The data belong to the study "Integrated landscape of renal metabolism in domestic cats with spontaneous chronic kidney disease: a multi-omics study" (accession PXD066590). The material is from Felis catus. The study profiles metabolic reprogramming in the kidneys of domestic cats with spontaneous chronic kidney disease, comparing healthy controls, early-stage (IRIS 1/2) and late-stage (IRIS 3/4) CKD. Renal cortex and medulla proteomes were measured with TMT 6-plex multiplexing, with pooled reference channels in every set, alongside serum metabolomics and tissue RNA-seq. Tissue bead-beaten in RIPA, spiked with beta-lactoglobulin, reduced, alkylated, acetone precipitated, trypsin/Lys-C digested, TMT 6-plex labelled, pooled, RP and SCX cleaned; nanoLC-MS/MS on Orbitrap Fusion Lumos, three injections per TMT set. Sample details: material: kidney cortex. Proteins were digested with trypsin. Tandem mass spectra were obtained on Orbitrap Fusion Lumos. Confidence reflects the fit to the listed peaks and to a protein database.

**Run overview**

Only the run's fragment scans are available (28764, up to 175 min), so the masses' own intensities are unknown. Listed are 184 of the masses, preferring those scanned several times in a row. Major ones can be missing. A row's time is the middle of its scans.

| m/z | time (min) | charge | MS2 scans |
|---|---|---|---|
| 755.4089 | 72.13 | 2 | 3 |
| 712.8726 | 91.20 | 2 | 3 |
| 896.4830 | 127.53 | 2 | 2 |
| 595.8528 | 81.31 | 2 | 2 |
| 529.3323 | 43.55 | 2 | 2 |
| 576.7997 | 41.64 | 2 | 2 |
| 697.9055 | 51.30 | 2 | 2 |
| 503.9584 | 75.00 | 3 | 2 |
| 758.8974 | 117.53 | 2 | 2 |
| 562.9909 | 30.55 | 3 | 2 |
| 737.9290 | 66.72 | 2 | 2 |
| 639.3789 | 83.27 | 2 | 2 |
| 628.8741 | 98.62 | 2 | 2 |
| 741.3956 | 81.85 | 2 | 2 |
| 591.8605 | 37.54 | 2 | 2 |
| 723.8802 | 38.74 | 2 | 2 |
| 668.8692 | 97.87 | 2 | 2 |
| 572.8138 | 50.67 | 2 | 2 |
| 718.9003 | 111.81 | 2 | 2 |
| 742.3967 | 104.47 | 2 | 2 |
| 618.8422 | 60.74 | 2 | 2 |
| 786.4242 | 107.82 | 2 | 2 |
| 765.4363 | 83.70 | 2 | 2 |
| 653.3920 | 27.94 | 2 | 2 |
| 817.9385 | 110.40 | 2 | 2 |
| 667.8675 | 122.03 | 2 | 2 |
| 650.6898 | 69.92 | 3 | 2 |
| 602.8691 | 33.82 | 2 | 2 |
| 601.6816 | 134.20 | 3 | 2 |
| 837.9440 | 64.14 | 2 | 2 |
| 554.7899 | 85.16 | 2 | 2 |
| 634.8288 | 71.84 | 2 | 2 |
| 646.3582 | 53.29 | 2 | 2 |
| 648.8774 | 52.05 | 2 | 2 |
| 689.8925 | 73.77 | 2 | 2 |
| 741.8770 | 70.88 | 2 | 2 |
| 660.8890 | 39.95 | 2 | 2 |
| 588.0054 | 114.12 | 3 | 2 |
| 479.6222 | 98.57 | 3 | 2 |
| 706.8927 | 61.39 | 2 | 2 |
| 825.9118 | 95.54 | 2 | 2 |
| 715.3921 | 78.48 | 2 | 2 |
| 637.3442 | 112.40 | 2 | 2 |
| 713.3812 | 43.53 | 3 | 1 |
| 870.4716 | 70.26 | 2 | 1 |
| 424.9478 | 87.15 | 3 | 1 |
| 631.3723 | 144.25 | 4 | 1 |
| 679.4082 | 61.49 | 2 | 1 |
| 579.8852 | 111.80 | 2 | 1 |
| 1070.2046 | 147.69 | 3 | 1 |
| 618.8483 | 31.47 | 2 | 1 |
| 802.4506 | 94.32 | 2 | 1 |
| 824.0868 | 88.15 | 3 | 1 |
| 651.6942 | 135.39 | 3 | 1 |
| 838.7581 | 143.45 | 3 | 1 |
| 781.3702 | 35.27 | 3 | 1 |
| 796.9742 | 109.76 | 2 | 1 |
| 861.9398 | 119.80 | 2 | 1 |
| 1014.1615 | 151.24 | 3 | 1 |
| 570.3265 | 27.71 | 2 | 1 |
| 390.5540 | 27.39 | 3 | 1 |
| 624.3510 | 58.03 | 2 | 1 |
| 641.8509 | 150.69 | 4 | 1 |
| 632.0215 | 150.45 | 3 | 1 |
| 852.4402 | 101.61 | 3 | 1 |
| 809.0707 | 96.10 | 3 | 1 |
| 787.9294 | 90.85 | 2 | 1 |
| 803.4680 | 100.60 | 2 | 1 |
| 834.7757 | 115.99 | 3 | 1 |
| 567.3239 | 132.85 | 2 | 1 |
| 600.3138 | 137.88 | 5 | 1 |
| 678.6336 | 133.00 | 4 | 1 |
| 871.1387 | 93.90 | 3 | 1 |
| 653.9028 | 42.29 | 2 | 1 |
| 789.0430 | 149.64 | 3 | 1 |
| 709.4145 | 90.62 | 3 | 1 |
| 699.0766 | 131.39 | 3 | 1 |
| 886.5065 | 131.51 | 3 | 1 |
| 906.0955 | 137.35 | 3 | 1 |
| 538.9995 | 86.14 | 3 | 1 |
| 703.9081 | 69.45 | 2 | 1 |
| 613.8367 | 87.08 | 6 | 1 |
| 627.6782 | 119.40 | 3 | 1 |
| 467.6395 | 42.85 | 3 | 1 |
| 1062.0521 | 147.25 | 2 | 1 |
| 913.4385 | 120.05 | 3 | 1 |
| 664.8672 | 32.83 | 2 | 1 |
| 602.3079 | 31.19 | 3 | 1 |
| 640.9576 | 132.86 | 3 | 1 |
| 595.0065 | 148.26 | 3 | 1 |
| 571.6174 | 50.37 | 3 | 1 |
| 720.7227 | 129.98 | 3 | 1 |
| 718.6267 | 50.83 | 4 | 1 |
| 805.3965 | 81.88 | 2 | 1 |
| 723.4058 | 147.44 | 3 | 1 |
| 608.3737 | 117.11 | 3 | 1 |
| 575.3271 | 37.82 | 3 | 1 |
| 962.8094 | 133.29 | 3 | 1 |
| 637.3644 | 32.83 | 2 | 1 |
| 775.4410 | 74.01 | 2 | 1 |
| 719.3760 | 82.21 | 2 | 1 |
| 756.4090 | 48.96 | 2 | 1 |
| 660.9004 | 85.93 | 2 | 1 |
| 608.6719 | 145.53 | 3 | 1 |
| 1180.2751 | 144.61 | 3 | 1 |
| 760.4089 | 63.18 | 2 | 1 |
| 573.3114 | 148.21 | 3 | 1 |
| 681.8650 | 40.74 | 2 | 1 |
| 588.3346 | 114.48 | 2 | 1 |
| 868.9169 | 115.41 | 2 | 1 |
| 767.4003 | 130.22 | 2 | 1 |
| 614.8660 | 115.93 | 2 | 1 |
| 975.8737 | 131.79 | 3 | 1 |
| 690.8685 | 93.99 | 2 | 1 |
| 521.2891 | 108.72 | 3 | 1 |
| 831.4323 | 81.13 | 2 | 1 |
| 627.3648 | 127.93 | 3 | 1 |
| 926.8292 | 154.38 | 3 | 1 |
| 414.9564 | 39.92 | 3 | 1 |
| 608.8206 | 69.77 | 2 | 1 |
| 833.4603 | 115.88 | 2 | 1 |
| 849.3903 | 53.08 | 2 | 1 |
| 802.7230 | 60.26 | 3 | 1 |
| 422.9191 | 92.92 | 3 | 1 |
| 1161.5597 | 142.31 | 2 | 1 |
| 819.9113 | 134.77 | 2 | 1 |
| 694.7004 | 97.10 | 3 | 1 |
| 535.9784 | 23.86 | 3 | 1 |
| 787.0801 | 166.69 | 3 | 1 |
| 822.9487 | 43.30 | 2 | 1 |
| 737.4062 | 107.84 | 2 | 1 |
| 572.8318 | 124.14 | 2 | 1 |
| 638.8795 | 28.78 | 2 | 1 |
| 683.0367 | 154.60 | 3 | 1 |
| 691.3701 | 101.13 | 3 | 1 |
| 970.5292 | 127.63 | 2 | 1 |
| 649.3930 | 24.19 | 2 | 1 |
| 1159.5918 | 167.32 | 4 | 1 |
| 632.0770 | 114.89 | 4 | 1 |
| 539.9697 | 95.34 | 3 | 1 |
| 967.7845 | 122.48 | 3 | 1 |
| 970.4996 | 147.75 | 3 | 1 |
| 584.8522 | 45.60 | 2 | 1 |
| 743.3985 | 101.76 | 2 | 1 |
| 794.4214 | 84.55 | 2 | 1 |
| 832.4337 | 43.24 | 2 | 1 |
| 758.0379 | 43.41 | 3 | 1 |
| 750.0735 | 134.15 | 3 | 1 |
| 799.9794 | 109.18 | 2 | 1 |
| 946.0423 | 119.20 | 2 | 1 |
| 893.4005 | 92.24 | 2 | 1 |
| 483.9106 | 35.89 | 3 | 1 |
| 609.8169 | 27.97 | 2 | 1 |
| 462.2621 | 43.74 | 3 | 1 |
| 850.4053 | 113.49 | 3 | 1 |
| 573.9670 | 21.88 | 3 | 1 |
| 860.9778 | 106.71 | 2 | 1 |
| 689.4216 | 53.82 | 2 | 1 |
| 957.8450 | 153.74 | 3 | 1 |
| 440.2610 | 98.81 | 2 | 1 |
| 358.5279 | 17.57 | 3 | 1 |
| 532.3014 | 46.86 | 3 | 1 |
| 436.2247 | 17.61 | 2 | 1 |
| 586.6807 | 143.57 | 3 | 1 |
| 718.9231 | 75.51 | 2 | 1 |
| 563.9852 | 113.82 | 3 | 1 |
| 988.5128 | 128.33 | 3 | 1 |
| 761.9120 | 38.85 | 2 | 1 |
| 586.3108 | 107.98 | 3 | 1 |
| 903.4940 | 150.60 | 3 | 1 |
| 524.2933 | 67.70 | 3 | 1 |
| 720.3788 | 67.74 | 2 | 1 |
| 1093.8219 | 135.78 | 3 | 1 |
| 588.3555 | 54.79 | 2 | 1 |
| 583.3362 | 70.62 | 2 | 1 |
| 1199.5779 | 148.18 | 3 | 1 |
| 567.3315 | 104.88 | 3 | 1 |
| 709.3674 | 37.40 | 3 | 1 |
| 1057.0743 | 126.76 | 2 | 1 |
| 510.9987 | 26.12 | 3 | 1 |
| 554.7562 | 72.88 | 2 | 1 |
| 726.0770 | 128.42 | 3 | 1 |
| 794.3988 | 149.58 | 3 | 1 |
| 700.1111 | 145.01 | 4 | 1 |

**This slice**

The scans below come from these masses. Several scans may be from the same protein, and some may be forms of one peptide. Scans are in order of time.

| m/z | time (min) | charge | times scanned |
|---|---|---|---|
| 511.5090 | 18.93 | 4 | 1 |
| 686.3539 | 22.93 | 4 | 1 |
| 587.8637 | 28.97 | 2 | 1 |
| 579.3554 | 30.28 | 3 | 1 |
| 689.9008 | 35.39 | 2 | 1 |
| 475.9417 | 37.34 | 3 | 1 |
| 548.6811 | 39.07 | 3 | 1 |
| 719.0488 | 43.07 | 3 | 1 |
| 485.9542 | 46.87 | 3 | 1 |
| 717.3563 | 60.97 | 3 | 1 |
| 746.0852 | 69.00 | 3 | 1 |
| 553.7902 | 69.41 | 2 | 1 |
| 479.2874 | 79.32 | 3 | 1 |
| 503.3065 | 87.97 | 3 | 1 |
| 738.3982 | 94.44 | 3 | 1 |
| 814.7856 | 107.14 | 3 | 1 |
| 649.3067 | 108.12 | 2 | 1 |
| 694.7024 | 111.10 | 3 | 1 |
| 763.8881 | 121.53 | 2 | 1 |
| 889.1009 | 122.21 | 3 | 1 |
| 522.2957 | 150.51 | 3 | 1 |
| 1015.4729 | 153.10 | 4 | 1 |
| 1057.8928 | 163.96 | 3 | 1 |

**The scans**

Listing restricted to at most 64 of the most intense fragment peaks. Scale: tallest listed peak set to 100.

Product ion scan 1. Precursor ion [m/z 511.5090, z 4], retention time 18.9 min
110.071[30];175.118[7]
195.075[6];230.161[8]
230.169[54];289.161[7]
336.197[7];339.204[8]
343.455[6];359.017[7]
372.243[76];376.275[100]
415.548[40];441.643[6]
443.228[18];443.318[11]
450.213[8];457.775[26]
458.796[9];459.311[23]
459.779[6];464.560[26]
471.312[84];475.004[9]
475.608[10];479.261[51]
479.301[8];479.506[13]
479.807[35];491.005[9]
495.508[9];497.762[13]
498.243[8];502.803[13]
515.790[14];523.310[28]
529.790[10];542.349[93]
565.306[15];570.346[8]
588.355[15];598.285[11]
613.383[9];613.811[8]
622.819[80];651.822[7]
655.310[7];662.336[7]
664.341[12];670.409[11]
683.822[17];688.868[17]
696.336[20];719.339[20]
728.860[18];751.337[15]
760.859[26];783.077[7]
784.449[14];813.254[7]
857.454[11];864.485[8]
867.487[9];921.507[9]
Proposed peptides:
* [+229.1629]-AAVAAGNHHADM[+15.9949]EM[+15.9949]K[+229.1629], 99%
Source protein: peptidylprolyl isomerase (FKBP4, A0ABI7Z705)
Interpreted peaks: 110.071 = Imm-H, 230.169 = tag ion, 372.243 = b2, 376.275 = y1, 415.548 = b11 3+, 443.318 = a3, 459.311 = y2-CH4SO, 464.560 = b12 3+, 471.312 = b3, 495.508 = precursor-CH4SO 4+, 523.310 = y2, 529.790 = b9 2+, 542.349 = b4, 565.306 = b10 2+, 588.355 = y3-CH4SO, 613.383 = b5, 613.811 = b11-H2O 2+, 622.819 = b11 2+, 670.409 = b6, 696.336 = b12 2+, 719.339 = y11-CH4SO 2+, 751.337 = y11 2+, 760.859 = b13 2+, 784.449 = b7, 921.507 = b8

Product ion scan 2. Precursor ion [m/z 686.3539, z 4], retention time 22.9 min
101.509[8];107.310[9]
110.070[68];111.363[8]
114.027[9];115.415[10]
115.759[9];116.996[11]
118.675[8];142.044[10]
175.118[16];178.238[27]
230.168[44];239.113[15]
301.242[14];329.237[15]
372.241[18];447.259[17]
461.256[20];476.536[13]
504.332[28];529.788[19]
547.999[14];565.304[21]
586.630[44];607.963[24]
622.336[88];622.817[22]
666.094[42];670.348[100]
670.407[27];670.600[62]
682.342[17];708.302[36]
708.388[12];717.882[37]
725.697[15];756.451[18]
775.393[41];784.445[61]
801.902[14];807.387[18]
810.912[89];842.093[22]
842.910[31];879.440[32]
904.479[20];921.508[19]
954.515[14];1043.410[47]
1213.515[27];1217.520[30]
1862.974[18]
Compared with scan 1, the neutral mass is about 699.38 Da heavier. Shared peaks include scan 1's b2, b6, b7, b8, b9 2+, b10 2+ and b11 2+.
Proposed peptides:
* [+229.1629]-AAVAAGNHHADMEM[+15.9949]K[+229.1629]DDQK[+229.1629], 50%
* [+229.1629]-AAVAAGNHHADM[+15.9949]EMK[+229.1629]DDQK[+229.1629], 45%
The site of the modification is ambiguous.
Source protein: peptidylprolyl isomerase (FKBP4, A0ABI7Z705)
Interpreted peaks, assuming the first: 110.070 = Imm-H, 230.168 = tag ion, 372.241 = b2, 461.256 = b8 2+, 504.332 = y2, 529.788 = b9 2+, 565.304 = b10 2+, 607.963 = y11 3+, 622.817 = b11 2+, 670.348 = b15 3+, 670.407 = b6, 756.451 = a7, 775.393 = y9-CH4SO 2+, 784.445 = b7, 807.387 = y9 2+, 810.912 = y10-CH4SO 2+, 842.910 = y10 2+, 904.479 = b8-NH3, 921.508 = b8

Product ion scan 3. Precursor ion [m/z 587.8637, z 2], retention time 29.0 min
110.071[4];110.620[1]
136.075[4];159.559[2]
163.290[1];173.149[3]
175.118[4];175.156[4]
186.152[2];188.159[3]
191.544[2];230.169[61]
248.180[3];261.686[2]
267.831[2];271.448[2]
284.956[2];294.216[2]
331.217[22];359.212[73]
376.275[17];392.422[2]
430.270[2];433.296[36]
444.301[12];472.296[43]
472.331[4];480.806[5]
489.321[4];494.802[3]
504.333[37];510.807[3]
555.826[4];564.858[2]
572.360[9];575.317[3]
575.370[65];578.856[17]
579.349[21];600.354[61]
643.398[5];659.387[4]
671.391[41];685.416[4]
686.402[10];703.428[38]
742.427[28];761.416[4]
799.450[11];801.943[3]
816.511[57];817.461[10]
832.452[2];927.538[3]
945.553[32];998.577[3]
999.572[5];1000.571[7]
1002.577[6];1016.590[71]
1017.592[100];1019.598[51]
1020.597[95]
Proposed peptides:
* [+229.1629]-ELQAAGK[+229.1629], 99%
Source protein: Glucose-6-phosphate isomerase (GPI, A0ABI7XMM7)
Interpreted peaks: 230.169 = tag ion, 331.217 = a1, 359.212 = b1, 376.275 = y1, 433.296 = y2, 444.301 = a2, 472.296 = b2, 504.333 = y3, 572.360 = a3, 575.370 = y4, 578.856 = precursor-H2O 2+, 579.349 = precursor-NH3 2+, 600.354 = b3, 643.398 = a4, 671.391 = b4, 686.402 = y5-NH3, 703.428 = y5, 742.427 = b5, 799.450 = b6, 816.511 = y6

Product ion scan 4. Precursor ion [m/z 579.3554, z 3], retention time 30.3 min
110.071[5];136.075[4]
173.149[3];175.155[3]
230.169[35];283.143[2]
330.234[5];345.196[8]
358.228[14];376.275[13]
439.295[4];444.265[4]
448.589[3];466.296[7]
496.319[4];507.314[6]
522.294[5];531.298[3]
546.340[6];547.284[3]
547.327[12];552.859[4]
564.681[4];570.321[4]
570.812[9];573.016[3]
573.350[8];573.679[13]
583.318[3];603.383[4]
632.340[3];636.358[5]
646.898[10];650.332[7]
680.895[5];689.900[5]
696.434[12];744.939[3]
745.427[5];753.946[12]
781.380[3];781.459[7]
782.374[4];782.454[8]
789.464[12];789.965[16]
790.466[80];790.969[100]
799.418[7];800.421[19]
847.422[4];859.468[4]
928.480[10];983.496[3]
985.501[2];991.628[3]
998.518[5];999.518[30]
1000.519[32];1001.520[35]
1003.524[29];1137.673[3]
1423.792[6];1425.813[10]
Proposed peptides:
* [+229.1629]-DVSTLNSGK[+229.1629]K[+229.1629], 99%
Source protein: Dolichyl-diphosphooligosaccharide--protein glycosyltransferase subunit 1 (RPN1, A0ABI7X082)
Interpreted peaks: 230.169 = tag ion, 345.196 = b1, 376.275 = y1, 439.295 = y4 2+, 444.265 = b2, 496.319 = y5 2+, 531.298 = b3, 552.859 = y6 2+, 573.350 = precursor-H2O 3+, 573.679 = precursor-NH3 3+, 603.383 = y7 2+, 632.340 = b4, 646.898 = y8 2+, 680.895 = b9 2+, 696.434 = y9 2+, 745.427 = b5, 859.468 = b6, 991.628 = y5, 1003.524 = b8

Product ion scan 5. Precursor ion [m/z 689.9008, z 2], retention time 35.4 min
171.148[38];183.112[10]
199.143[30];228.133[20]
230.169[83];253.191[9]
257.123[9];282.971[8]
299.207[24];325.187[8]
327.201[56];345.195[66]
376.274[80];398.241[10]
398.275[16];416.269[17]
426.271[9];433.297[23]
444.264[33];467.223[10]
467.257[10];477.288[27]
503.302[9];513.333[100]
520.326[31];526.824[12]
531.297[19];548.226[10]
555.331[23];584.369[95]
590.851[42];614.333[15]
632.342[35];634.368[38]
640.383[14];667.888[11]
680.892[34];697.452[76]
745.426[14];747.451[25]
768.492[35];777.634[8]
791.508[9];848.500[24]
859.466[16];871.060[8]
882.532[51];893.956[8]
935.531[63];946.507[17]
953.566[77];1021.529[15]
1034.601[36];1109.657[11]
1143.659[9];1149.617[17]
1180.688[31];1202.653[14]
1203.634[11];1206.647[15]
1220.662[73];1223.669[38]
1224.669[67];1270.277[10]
Compared with scan 4, the neutral mass is about 357.26 Da lighter. Shared peaks include that scan's b1, b2, b3, b4, b5, b6 and y1. Moved by the same mass: scan 4's y5 to 634.368 (y4 here).
Proposed peptides:
* [+229.1629]-DVSTLNSGK[+229.1629], 99%
Source protein: Dolichyl-diphosphooligosaccharide--protein glycosyltransferase subunit 1 (RPN1, A0ABI7X082)
Interpreted peaks: 230.169 = tag ion, 345.195 = b1, 376.274 = y1, 416.269 = a2, 433.297 = y2, 444.264 = b2, 503.302 = a3, 520.326 = y3, 531.297 = b3, 614.333 = b4-H2O, 632.342 = b4, 634.368 = y4, 680.892 = precursor-H2O 2+, 745.426 = b5, 747.451 = y5, 848.500 = y6, 859.466 = b6, 935.531 = y7, 946.507 = b7, 1034.601 = y8

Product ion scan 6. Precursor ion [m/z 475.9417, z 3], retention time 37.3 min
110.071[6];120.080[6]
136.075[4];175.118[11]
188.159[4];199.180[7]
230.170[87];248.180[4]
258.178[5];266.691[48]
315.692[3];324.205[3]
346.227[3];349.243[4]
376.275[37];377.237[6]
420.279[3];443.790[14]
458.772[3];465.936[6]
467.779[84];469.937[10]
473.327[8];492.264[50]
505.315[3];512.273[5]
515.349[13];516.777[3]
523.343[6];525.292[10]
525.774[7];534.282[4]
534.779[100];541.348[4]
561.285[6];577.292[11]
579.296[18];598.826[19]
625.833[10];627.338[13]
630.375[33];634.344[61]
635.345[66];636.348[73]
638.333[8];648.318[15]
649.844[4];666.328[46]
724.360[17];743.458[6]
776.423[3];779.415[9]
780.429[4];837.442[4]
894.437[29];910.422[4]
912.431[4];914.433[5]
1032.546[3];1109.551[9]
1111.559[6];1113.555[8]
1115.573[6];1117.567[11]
Proposed peptides:
* [+229.1629]-FDSSLDRK[+229.1629], 99%
Source protein: peptidylprolyl isomerase (FKBP4, A0ABI7Z705)
Interpreted peaks: 120.080 = Imm-F, 230.170 = tag ion, 258.178 = y2-NH3 2+, 266.691 = y2 2+, 315.692 = y3-NH3 2+, 324.205 = y3 2+, 349.243 = a1, 376.275 = y1, 377.237 = b1, 458.772 = y6-H2O 2+, 467.779 = y6 2+, 469.937 = precursor-H2O 3+, 492.264 = b2, 515.349 = y2-NH3, 525.292 = y7 2+, 525.774 = b7 2+, 561.285 = b3-H2O, 579.296 = b3, 630.375 = y3-NH3, 638.333 = a4, 648.318 = b4-H2O, 666.328 = b4, 743.458 = y4-NH3, 779.415 = b5, 894.437 = b6

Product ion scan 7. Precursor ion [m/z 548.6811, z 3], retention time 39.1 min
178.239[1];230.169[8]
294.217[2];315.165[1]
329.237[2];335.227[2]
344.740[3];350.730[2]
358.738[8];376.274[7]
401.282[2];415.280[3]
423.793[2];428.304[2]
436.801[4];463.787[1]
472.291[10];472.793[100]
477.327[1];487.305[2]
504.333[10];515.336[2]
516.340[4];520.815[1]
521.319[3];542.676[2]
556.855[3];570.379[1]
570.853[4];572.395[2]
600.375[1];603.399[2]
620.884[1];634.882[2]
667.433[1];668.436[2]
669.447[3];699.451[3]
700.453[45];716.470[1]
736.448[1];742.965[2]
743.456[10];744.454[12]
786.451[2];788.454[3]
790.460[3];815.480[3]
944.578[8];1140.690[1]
Proposed peptides:
* [+229.1629]-K[+229.1629]DLEPVGAK[+229.1629], 75%
Interpreted peaks: 230.169 = tag ion, 294.217 = b1 2+, 350.730 = y5 2+, 376.274 = y1, 463.787 = b4-H2O 2+, 472.793 = b4 2+, 487.305 = y3-NH3, 504.333 = y3, 521.319 = b5 2+, 542.676 = precursor-H2O 3+, 570.853 = b6 2+, 603.399 = y4, 634.882 = b8 2+, 700.453 = y5, 944.578 = b4, 1140.690 = b6

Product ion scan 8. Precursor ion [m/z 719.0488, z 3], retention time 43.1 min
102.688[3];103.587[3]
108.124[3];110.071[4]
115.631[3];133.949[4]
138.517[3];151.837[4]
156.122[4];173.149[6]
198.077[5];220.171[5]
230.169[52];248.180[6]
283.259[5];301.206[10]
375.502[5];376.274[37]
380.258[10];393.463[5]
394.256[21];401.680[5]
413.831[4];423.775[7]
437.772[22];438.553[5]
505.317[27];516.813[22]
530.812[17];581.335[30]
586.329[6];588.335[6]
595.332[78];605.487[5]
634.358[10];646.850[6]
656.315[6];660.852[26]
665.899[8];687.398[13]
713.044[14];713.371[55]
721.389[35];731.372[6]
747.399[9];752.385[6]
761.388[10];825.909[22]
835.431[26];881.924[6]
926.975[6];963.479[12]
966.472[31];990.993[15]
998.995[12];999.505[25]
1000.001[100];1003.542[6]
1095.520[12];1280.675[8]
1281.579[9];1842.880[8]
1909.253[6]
Proposed peptides:
* [+229.1629]-AK[+229.1629]ESWEMNSEEK[+229.1629], 99%
Source protein: peptidylprolyl isomerase (FKBP4, A0ABI7Z705)
Interpreted peaks: 230.169 = tag ion, 301.206 = b1, 376.274 = y1, 394.256 = b3 2+, 437.772 = b4 2+, 505.317 = y2, 530.812 = b5 2+, 586.329 = b6-H2O 2+, 595.332 = b6 2+, 634.358 = y3, 660.852 = b7 2+, 713.044 = precursor-H2O 3+, 713.371 = precursor-NH3 3+, 721.389 = y4, 752.385 = b9-H2O 2+, 761.388 = b9 2+, 825.909 = b10 2+, 835.431 = y5, 881.924 = b11-NH3 2+, 966.472 = y6, 1095.520 = y7

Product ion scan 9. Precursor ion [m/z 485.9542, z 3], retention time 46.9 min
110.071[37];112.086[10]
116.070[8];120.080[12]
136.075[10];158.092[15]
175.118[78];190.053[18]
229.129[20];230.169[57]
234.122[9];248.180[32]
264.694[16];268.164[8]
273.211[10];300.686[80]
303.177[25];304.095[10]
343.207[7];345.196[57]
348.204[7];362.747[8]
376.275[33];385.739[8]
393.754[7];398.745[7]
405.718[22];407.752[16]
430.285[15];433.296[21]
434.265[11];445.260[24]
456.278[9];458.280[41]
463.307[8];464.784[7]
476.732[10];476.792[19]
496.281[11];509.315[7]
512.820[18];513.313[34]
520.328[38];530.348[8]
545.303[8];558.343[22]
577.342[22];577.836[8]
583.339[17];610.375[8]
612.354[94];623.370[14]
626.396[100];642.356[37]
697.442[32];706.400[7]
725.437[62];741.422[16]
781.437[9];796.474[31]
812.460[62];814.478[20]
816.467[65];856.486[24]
Proposed peptides:
* [+229.1629]-RVDLTPLEQR, 99%
Source protein: Coiled-coil domain containing 90B (CCDC90B, A0ABI7ZD83)
Interpreted peaks: 112.086 = Imm-R-NH3, 158.092 = y1-NH3, 175.118 = y1, 230.169 = tag ion, 300.686 = b3 2+, 303.177 = y2, 398.745 = b5-H2O 2+, 407.752 = b5 2+, 456.278 = b6 2+, 512.820 = b7 2+, 545.303 = y4, 577.342 = b8 2+, 583.339 = b3-NH3, 642.356 = y5, 856.486 = y7

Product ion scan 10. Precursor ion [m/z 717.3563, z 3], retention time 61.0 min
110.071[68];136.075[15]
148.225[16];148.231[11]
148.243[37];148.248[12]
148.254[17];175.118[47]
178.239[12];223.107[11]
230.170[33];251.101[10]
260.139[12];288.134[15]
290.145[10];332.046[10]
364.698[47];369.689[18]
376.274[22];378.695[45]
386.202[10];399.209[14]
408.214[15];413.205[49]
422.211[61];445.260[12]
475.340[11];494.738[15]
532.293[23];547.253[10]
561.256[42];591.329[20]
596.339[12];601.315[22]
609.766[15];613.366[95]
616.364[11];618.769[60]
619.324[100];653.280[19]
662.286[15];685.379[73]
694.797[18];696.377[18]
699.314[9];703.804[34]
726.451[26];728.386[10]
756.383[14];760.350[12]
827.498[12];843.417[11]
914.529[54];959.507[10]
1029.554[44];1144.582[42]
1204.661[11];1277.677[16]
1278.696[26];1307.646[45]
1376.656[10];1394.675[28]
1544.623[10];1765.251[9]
Proposed peptides:
* [+229.1629]-SQSSHSYDDSTLPLIDR, 99%
Source protein: Catenin delta 1 (CTNND1, A0ABI8A073)
Interpreted peaks: 110.071 = Imm-H, 136.075 = Imm-Y, 175.118 = y1, 223.107 = internal-SY-CO, 230.170 = tag ion, 251.101 = internal-SY, 290.145 = y2, 369.689 = b5-H2O 2+, 378.695 = b5 2+, 386.202 = y3-NH3, 413.205 = b6-H2O 2+, 422.211 = b6 2+, 445.260 = b2, 494.738 = b7-H2O 2+, 532.293 = b3, 561.256 = b8 2+, 591.329 = a4, 596.339 = y5-NH3, 601.315 = b4-H2O, 609.766 = b9-H2O 2+, 613.366 = y5, 618.769 = b9 2+, 619.324 = b4, 653.280 = b10-H2O 2+, 662.286 = b10 2+, 703.804 = b11-H2O 2+, 726.451 = y6, 728.386 = a5, 756.383 = b5, 760.350 = b12-H2O 2+, 827.498 = y7, 843.417 = b6, 914.529 = y8, 1029.554 = y9, 1144.582 = y10, 1307.646 = y11, 1376.656 = y12-H2O, 1394.675 = y12

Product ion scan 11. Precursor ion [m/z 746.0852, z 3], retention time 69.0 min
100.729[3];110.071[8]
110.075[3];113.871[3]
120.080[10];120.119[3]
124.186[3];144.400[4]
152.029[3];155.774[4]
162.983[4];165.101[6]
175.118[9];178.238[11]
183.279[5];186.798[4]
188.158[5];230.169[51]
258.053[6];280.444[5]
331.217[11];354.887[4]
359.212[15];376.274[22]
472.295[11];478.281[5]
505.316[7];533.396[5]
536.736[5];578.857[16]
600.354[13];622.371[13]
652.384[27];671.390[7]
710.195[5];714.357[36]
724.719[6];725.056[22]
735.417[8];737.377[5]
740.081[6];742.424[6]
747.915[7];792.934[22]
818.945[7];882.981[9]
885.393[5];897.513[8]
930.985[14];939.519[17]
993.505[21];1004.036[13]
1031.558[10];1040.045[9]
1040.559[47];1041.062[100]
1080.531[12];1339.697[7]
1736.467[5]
Relative to scan 3, the neutral mass is about 1061.52 Da heavier. Shared peaks include that scan's b1, b2, b3, b4, b5 and y1.
Proposed peptides:
* [+229.1629]-ELQAAGK[+229.1629]SPEDFEK[+229.1629], 99%
Source protein: Glucose-6-phosphate isomerase (GPI, A0ABI7XMM7)
Interpreted peaks: 120.080 = Imm-F, 230.169 = tag ion, 331.217 = a1, 359.212 = b1, 376.274 = y1, 472.295 = b2, 505.316 = y2, 578.857 = b7 2+, 600.354 = b3, 622.371 = b8 2+, 652.384 = y3, 671.390 = b4, 735.417 = b10 2+, 740.081 = precursor-H2O 3+, 742.424 = b5, 747.915 = y9 2+, 792.934 = b11 2+, 818.945 = y11 2+, 882.981 = y12 2+, 930.985 = b13 2+, 939.519 = y13 2+, 993.505 = y6, 1080.531 = y7

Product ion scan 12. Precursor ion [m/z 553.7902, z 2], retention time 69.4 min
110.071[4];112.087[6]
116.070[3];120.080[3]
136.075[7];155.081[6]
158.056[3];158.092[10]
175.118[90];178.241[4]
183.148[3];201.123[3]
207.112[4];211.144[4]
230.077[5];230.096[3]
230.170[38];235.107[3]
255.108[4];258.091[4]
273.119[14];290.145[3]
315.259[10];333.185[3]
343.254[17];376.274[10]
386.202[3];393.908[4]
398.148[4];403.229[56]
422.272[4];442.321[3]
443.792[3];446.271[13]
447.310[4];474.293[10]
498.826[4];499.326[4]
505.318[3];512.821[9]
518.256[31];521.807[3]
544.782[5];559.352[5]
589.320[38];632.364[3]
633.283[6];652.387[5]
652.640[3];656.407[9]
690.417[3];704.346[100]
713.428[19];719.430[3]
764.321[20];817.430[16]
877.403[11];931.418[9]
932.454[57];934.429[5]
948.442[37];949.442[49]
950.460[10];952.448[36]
Proposed peptides:
* [+229.1629]-IMDDLDR, 98%
Source protein: Alanine--tRNA ligase (AARS1, A0ABI7WAV0)
Interpreted peaks: 112.087 = Imm-R-NH3, 158.092 = y1-NH3, 175.118 = y1, 230.170 = tag ion, 273.119 = y2-NH3, 290.145 = y2, 315.259 = a1, 343.254 = b1, 386.202 = y3-NH3, 403.229 = y3, 474.293 = b2, 518.256 = y4, 544.782 = precursor-H2O 2+, 589.320 = b3, 633.283 = y5, 704.346 = b4, 764.321 = y6, 817.430 = b5, 932.454 = b6

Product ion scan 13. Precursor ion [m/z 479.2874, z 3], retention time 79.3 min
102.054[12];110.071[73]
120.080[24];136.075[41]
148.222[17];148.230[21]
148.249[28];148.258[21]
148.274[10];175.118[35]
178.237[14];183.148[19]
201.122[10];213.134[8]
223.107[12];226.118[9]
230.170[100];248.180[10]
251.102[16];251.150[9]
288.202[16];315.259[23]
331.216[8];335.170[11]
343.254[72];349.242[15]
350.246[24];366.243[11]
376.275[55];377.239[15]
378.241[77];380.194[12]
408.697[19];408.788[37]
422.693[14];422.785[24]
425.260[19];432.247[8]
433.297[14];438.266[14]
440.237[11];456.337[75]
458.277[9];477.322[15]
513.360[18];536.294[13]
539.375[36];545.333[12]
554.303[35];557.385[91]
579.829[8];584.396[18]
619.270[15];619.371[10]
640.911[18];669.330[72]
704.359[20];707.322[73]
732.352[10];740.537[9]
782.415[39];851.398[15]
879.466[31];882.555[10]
Proposed peptides:
* [+229.1629]-IITPLDEHLR, 99%
Source protein: SH3 domain-containing protein (SH3D19, A0ABI7Y3N4)
Interpreted peaks: 102.054 = Imm-E, 110.071 = Imm-H, 175.118 = y1, 213.134 = y3 2+, 230.170 = tag ion, 251.150 = internal-HL, 288.202 = y2, 315.259 = a1, 335.170 = y5 2+, 343.254 = b1, 380.194 = internal-EHL, 425.260 = y3, 440.237 = y7 2+, 456.337 = b2, 536.294 = y4-H2O, 539.375 = b3-H2O, 554.303 = y4, 557.385 = b3, 669.330 = y5, 782.415 = y6, 879.466 = y7, 882.555 = b6

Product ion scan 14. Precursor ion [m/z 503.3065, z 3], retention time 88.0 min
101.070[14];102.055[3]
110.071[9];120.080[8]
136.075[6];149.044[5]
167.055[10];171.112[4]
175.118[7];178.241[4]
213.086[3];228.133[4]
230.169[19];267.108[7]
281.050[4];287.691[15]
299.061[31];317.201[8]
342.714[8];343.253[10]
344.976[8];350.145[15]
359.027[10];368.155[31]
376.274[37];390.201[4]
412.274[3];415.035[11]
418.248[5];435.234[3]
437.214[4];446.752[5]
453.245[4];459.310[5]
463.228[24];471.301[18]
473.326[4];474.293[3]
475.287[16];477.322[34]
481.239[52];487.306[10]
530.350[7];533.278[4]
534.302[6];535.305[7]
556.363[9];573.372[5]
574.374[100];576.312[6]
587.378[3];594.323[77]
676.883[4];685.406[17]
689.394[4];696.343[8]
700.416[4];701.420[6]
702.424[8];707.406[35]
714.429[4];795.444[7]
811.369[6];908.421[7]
Proposed peptides:
* [+42.0106]-SHTILLVQPTK[+229.1629], 99%
Source protein: Enhancer of rudimentary homolog (ERH, A0ABI7XQ66)
Interpreted peaks: 101.070 = Imm-Q, 102.055 = a1, 110.071 = Imm-H, 228.133 = internal-VQ, 230.169 = tag ion, 267.108 = b2, 287.691 = y3 2+, 342.714 = y4-H2O 2+, 350.145 = b3-H2O, 368.155 = b3, 376.274 = y1, 453.245 = a4, 459.310 = y2-H2O, 463.228 = b4-H2O, 477.322 = y2, 481.239 = b4, 556.363 = y3-H2O, 574.374 = y3, 576.312 = b5-H2O, 594.323 = b5, 685.406 = y4-NH3, 689.394 = b6-H2O, 707.406 = b6

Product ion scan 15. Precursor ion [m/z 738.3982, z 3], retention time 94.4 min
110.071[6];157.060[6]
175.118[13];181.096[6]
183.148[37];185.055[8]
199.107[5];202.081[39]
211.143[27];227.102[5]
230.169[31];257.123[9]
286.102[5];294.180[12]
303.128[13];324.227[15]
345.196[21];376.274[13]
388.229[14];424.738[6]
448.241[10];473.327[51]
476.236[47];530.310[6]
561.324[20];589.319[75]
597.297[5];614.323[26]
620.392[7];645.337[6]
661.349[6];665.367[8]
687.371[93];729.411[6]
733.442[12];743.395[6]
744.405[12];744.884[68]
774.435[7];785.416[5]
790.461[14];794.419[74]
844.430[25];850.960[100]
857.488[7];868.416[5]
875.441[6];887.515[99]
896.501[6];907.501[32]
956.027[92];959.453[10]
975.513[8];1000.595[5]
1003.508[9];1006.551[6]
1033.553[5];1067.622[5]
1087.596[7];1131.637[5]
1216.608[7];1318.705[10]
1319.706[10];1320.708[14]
Proposed peptides:
* SNTPILVDGK[+229.1629]DVMPEVNR, 99%
Source protein: Glucose-6-phosphate isomerase (GPI, A0ABI7XMM7)
Interpreted peaks: 175.118 = y1, 181.096 = internal-TP-H2O, 183.148 = internal-PI-CO, 185.055 = b2-NH3, 199.107 = internal-TP, 202.081 = b2, 211.143 = internal-PI, 227.102 = internal-PE, 230.169 = tag ion, 286.102 = b3-NH3, 303.128 = b3, 324.227 = internal-PIL, 388.229 = y3, 530.310 = internal-DGK[+229.1629], 597.297 = y5-NH3, 614.323 = y5, 645.337 = internal-DGK[+229.1629]D, 687.371 = y10 2+, 744.884 = y11 2+, 785.416 = y12-H2O 2+, 794.419 = y12 2+, 844.430 = y7, 850.960 = y13 2+, 907.501 = y14 2+, 956.027 = y15 2+, 959.453 = y8, 1006.551 = y16 2+

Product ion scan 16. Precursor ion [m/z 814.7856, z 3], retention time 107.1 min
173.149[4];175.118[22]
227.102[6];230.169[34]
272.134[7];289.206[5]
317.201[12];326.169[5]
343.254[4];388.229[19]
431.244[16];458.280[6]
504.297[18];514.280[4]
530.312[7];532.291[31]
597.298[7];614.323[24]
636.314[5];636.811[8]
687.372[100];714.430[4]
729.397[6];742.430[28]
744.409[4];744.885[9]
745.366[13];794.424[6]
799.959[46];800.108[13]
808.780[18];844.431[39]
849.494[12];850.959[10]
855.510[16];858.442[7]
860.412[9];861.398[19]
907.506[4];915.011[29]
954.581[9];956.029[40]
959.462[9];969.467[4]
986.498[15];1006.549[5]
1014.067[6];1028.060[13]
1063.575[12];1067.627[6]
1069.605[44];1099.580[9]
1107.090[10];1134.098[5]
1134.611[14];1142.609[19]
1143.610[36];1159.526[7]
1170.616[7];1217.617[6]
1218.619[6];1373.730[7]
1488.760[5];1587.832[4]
Relative to scan 15, this peptide measures about 229.16 Da heavier. The peaks in common include that scan's y8, y10 2+, y11 2+, y12 2+, y13 2+, y14 2+, y15 2+ and y16 2+. Shifted by that mass: scan 15's b2 to 431.244, b3 to 532.291.
Proposed peptides:
* [+229.1629]-SNTPILVDGK[+229.1629]DVMPEVNR, 99%
Source protein: Glucose-6-phosphate isomerase (GPI, A0ABI7XMM7)
Interpreted peaks: 175.118 = y1, 227.102 = internal-PE, 230.169 = tag ion, 272.134 = y2-NH3, 289.206 = a1, 317.201 = b1, 326.169 = internal-PEV, 388.229 = y3, 431.244 = b2, 504.297 = a3, 514.280 = b3-H2O, 530.312 = internal-DGK[+229.1629], 532.291 = b3, 597.298 = y5-NH3, 614.323 = y5, 687.372 = y10 2+, 714.430 = a5, 742.430 = b5, 744.885 = y11 2+, 745.366 = y6, 794.424 = y12 2+, 799.959 = b11 2+, 808.780 = precursor-H2O 3+, 844.431 = y7, 849.494 = b12 2+, 850.959 = y13 2+, 855.510 = b6, 907.506 = y14 2+, 915.011 = b13 2+, 954.581 = b7, 956.029 = y15 2+, 959.462 = y8, 1006.549 = y16 2+, 1028.060 = b15 2+, 1063.575 = y17 2+, 1069.605 = b8, 1134.611 = b17 2+, 1373.730 = y10, 1488.760 = y11, 1587.832 = y12
Probable co-eluting peptide: [+229.1629]-IDNQC[+57.0215]PSNLAIQENANALAR [z=3] - 458.280 = b2, 729.397 = y7, 858.442 = y8, 860.412 = b5, 986.498 = y9, 1099.580 = y10, 1170.616 = y11

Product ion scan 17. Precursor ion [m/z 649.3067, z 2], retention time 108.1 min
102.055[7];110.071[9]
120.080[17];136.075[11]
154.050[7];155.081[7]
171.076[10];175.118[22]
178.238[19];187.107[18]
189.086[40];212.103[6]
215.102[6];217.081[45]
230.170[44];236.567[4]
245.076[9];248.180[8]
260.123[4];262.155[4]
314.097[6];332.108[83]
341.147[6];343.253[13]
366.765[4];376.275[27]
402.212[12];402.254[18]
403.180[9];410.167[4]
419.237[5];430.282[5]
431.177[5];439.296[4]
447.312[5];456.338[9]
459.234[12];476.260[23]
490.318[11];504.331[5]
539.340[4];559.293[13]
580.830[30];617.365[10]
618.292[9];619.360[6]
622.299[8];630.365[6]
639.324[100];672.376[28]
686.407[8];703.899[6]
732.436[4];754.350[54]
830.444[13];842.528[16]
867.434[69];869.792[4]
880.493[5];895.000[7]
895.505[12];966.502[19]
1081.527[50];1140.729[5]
Proposed peptides:
* SEDVLDYGPFR, 99%
Source protein: Dolichyl-diphosphooligosaccharide--protein glycosyltransferase subunit 1 (RPN1, A0ABI7X082)
Interpreted peaks: 102.055 = Imm-E, 120.080 = Imm-F, 136.075 = Imm-Y, 155.081 = internal-GP, 175.118 = y1, 187.107 = internal-DV-CO, 189.086 = a2, 215.102 = internal-DV, 217.081 = b2, 245.076 = internal-ED, 314.097 = b3-H2O, 332.108 = b3, 402.212 = y3-NH3, 403.180 = a4, 419.237 = y3, 431.177 = b4, 459.234 = y4-NH3, 476.260 = y4, 622.299 = y5-NH3, 639.324 = y5, 754.350 = y6, 867.434 = y7, 966.502 = y8, 1081.527 = y9

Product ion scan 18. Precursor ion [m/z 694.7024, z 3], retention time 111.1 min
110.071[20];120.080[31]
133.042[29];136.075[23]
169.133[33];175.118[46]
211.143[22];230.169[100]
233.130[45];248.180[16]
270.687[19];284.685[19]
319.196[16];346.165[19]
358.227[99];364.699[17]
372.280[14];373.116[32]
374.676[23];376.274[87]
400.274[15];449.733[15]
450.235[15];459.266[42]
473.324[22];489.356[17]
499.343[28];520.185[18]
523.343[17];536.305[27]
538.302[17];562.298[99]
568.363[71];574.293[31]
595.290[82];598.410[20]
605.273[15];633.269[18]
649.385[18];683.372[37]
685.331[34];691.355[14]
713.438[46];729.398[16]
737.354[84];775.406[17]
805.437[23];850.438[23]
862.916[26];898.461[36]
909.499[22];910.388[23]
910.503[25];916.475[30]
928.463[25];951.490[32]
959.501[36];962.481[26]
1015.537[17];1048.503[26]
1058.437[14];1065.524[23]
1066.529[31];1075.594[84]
Proposed peptides:
* [+229.1629]-GLVVDMDGFEEERK[+229.1629], 99%
Source protein: Alanine--tRNA ligase (AARS1, A0ABI7WAV0)
Interpreted peaks: 120.080 = Imm-F, 230.169 = tag ion, 372.280 = a2, 376.274 = y1, 400.274 = b2, 499.343 = b3, 562.298 = y7 2+, 598.410 = b4, 685.331 = y9 2+, 713.438 = b5, 898.461 = y13 2+, 959.501 = b7
Probable co-eluting peptide: [+229.1629]-QPLC[+57.0215]TSVNTIYDNAVR [z=3] - 175.118 = y1, 459.266 = y4, 568.363 = b3, 574.293 = y5, 737.354 = y6, 850.438 = y7, 916.475 = b6, 951.490 = y8, 1015.537 = b7, 1065.524 = y9

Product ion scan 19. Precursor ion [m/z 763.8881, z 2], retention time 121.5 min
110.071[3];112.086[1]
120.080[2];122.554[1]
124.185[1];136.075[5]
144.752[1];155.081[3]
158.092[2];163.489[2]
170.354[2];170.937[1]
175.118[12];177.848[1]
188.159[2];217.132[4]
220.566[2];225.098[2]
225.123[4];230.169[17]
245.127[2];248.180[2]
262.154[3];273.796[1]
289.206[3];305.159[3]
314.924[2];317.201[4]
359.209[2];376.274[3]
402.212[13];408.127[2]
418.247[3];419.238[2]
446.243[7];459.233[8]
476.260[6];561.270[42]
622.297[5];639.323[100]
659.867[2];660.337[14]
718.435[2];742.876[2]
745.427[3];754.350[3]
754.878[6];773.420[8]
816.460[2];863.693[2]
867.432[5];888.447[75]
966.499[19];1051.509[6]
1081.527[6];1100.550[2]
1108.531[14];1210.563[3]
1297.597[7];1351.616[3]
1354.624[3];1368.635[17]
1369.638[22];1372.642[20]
Relative to scan 17, this peptide measures about 229.16 Da heavier. The peaks in common include that scan's y1, y3, y4, y5, y6, y7, y8 and y9. Moved by the same mass: scan 17's b2 to 446.243, b3 to 561.270, b4 to 660.337.
Proposed peptides:
* [+229.1629]-SEDVLDYGPFR, 99%
Source protein: Dolichyl-diphosphooligosaccharide--protein glycosyltransferase subunit 1 (RPN1, A0ABI7X082)
Interpreted peaks: 112.086 = Imm-R-NH3, 120.080 = Imm-F, 136.075 = Imm-Y, 155.081 = internal-GP, 158.092 = y1-NH3, 175.118 = y1, 217.132 = internal-PF-CO, 230.169 = tag ion, 245.127 = internal-PF, 289.206 = a1, 305.159 = y2-NH3, 317.201 = b1, 402.212 = y3-NH3, 418.247 = a2, 419.238 = y3, 446.243 = b2, 459.233 = y4-NH3, 476.260 = y4, 561.270 = b3, 622.297 = y5-NH3, 639.323 = y5, 660.337 = b4, 745.427 = a5, 754.350 = y6, 754.878 = precursor-H2O 2+, 773.420 = b5, 867.432 = y7, 888.447 = b6, 966.499 = y8, 1051.509 = b7, 1081.527 = y9, 1108.531 = b8, 1210.563 = y10

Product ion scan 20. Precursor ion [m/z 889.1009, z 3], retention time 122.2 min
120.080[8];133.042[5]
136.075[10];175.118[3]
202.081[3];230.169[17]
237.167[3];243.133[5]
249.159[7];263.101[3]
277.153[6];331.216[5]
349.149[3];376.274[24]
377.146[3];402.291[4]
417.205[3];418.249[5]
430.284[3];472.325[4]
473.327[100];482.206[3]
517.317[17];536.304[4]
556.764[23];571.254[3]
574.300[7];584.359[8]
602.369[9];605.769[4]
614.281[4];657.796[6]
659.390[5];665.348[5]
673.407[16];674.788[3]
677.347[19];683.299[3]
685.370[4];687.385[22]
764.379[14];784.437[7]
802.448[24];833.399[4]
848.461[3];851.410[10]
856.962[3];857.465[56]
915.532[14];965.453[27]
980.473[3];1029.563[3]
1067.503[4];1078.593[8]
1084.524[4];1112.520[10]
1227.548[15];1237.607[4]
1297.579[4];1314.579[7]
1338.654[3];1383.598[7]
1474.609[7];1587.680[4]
Proposed peptides:
* [+229.1629]-TSVC[+57.0215]SSNFDSC[+57.0215]LYIEAEPK[+229.1629], 99%
Source protein: MAC-inhibitory protein (A0ABI7Z3H5)
Interpreted peaks: 120.080 = Imm-F, 133.042 = Imm-C(cam), 136.075 = Imm-Y, 202.081 = internal-SN, 230.169 = tag ion, 237.167 = y2 2+, 243.133 = internal-IE, 249.159 = internal-LY-CO, 263.101 = internal-FD, 277.153 = internal-LY, 331.216 = b1, 349.149 = internal-SNF, 376.274 = y1, 377.146 = internal-NFD, 418.249 = b2, 473.327 = y2, 517.317 = b3, 584.359 = y3-H2O, 602.369 = y3, 673.407 = y4, 677.347 = b4, 764.379 = b5, 784.437 = y5-H2O, 802.448 = y5, 833.399 = b6-H2O, 851.410 = b6, 915.532 = y6, 965.453 = b7, 1078.593 = y7, 1084.524 = a8, 1112.520 = b8, 1227.548 = b9, 1314.579 = b10, 1474.609 = b11, 1587.680 = b12

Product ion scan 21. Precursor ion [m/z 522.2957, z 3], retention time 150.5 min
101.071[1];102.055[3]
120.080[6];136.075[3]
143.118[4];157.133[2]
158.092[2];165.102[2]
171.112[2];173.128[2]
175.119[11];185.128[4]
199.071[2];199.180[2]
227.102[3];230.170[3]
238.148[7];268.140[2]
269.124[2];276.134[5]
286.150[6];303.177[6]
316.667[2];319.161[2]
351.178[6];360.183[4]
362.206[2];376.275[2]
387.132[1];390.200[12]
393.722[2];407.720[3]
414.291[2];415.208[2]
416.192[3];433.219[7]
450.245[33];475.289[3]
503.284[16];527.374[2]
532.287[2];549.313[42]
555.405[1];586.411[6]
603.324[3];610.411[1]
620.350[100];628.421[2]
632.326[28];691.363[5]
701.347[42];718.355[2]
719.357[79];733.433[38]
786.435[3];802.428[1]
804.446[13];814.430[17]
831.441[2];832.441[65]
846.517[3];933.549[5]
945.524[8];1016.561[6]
Proposed peptides:
* [+229.1629]-C[+57.0215]IESLIAVFQR, 99%
Source protein: Protein S100 (S100A11, A0ABI7ZF55)
Interpreted peaks: 101.071 = Imm-Q, 102.055 = Imm-E, 120.080 = Imm-F, 143.118 = internal-AV-CO, 157.133 = internal-IA-CO, 158.092 = y1-NH3, 171.112 = internal-AV, 175.119 = y1, 185.128 = internal-IA, 230.170 = tag ion, 276.134 = internal-FQ, 286.150 = y2-NH3, 303.177 = y2, 362.206 = a1, 390.200 = b1, 433.219 = y3-NH3, 450.245 = y3, 475.289 = a2, 503.284 = b2, 532.287 = y4-NH3, 549.313 = y4, 603.324 = y5-NH3, 620.350 = y5, 632.326 = b3, 691.363 = a4, 701.347 = b4-H2O, 719.357 = b4, 733.433 = y6, 804.446 = a5, 814.430 = b5-H2O, 832.441 = b5, 846.517 = y7, 933.549 = y8, 945.524 = b6, 1016.561 = b7

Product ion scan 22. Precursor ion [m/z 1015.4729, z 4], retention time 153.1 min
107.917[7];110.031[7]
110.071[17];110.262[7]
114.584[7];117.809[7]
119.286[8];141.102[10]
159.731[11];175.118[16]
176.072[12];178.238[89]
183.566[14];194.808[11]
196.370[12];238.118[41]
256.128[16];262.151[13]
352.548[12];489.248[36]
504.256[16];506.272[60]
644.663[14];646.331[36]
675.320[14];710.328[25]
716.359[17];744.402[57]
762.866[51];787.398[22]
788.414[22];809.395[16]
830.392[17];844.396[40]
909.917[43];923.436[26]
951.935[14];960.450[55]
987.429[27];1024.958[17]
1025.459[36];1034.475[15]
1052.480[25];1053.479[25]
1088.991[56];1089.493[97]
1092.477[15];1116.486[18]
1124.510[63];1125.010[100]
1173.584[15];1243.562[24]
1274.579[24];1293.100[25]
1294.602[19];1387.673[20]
Proposed peptides:
* [+229.1629]-GSDWLGDQDAIHYMTEQAPASVVELENYGM[+15.9949]PFSR, 99%
Source protein: Succinate dehydrogenase [ubiquinone] flavoprotein subunit, mitochondrial (SDHA, A0ABI7VTC6)
Interpreted peaks: 110.071 = Imm-H, 175.118 = y1, 238.118 = internal-PAS-H2O, 256.128 = internal-PAS, 262.151 = y2, 489.248 = b3, 506.272 = y4, 646.331 = y6-CH4SO, 675.320 = b4, 710.328 = y6, 762.866 = b12 2+, 788.414 = b5, 809.395 = y7-CH4SO, 844.396 = b13 2+, 909.917 = b14 2+, 923.436 = y8-CH4SO, 951.935 = b15-NH3 2+, 960.450 = b7, 987.429 = y8, 1024.958 = b16 2+, 1025.459 = b16 2+ iso1, 1052.480 = y9-CH4SO, 1053.479 = y9-CH4SO iso1, 1088.991 = b17 2+, 1089.493 = b17 2+ iso1, 1116.486 = y9, 1124.510 = b18 2+, 1125.010 = b18 2+ iso1, 1243.562 = b21-NH3 2+, 1274.579 = b10, 1293.100 = b22-NH3 2+, 1294.602 = y11-CH4SO, 1387.673 = b11

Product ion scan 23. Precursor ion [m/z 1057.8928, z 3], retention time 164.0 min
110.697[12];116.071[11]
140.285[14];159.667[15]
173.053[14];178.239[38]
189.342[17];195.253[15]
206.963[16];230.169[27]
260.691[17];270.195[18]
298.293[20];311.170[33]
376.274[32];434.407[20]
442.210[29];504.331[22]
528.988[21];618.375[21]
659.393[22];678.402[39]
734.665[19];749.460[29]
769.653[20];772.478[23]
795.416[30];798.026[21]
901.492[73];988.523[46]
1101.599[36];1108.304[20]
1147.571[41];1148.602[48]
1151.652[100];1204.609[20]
Proposed peptides:
* [+229.1629]-FTLSPEDQGPLDIEWLLSPADNQK[+229.1629], 90%
Source protein: Ig-like domain-containing protein (CXADR, A0ABI7WI44)
Interpreted peaks: 230.169 = tag ion, 376.274 = y1, 504.331 = y2, 618.375 = y3, 678.402 = b4, 901.492 = y6, 988.523 = y7, 1101.599 = y8, 1147.571 = b8, 1204.609 = b9

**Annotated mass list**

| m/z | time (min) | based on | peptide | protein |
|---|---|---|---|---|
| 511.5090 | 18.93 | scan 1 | [+229.1629]-AAVAAGNHHADM[+15.9949]EM[+15.9949]K[+229.1629] | FKBP4 |
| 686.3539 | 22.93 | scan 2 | [+229.1629]-AAVAAGNHHADMEM[+15.9949]K[+229.1629]DDQK[+229.1629] (site uncertain) | FKBP4 |
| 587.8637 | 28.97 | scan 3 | [+229.1629]-ELQAAGK[+229.1629] | GPI |
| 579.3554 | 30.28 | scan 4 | [+229.1629]-DVSTLNSGK[+229.1629]K[+229.1629] | RPN1 |
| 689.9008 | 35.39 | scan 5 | [+229.1629]-DVSTLNSGK[+229.1629] | RPN1 |
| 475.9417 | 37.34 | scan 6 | [+229.1629]-FDSSLDRK[+229.1629] | FKBP4 |
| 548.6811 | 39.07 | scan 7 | [+229.1629]-K[+229.1629]DLEPVGAK[+229.1629] (uncertain) | - |
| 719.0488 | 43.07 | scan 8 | [+229.1629]-AK[+229.1629]ESWEMNSEEK[+229.1629] | FKBP4 |
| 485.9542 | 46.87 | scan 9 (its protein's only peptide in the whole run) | [+229.1629]-RVDLTPLEQR | CCDC90B (rests on one peptide) |
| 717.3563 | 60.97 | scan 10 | [+229.1629]-SQSSHSYDDSTLPLIDR | CTNND1 |
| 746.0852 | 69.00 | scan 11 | [+229.1629]-ELQAAGK[+229.1629]SPEDFEK[+229.1629] | GPI |
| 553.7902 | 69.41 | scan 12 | [+229.1629]-IMDDLDR | AARS1 |
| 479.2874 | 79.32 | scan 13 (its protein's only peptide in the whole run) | [+229.1629]-IITPLDEHLR | SH3D19 (rests on one peptide) |
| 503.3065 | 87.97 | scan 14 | [+42.0106]-SHTILLVQPTK[+229.1629] | ERH |
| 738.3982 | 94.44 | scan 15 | SNTPILVDGK[+229.1629]DVMPEVNR | GPI |
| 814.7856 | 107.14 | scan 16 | [+229.1629]-SNTPILVDGK[+229.1629]DVMPEVNR | GPI |
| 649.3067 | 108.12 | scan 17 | SEDVLDYGPFR | RPN1 |
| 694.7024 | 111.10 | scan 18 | [+229.1629]-GLVVDMDGFEEERK[+229.1629] | AARS1 |
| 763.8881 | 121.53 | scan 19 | [+229.1629]-SEDVLDYGPFR | RPN1 |
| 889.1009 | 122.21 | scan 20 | [+229.1629]-TSVC[+57.0215]SSNFDSC[+57.0215]LYIEAEPK[+229.1629] | MAC-inhibitory protein (A0ABI7Z3H5) |
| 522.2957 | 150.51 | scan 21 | [+229.1629]-C[+57.0215]IESLIAVFQR | S100A11 |
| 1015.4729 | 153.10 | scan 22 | [+229.1629]-GSDWLGDQDAIHYMTEQAPASVVELENYGM[+15.9949]PFSR | SDHA |
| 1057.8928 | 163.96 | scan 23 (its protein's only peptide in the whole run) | [+229.1629]-FTLSPEDQGPLDIEWLLSPADNQK[+229.1629] | CXADR (rests on one peptide) |

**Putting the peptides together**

- Scans 1, 2, 6 and 8: 4 peptides of peptidylprolyl isomerase (FKBP4, A0ABI7Z705). These scans cover residues 67-74, 255-266 and 427-445 of its 464 residues.
- Scans 3, 11, 15 and 16: 3 peptides of Glucose-6-phosphate isomerase (GPI, A0ABI7XMM7). These scans cover residues 187-204 and 528-541 of its 638 residues.
- Scans 4, 5, 17 and 19: 3 peptides of Dolichyl-diphosphooligosaccharide--protein glycosyltransferase subunit 1 (RPN1, A0ABI7X082). These scans cover residues 194-204 and 508-517 of its 607 residues.
- Scans 12 and 18: 2 peptides of Alanine--tRNA ligase (AARS1, A0ABI7WAV0). These scans cover residues 433-446 and 834-840 of its 977 residues.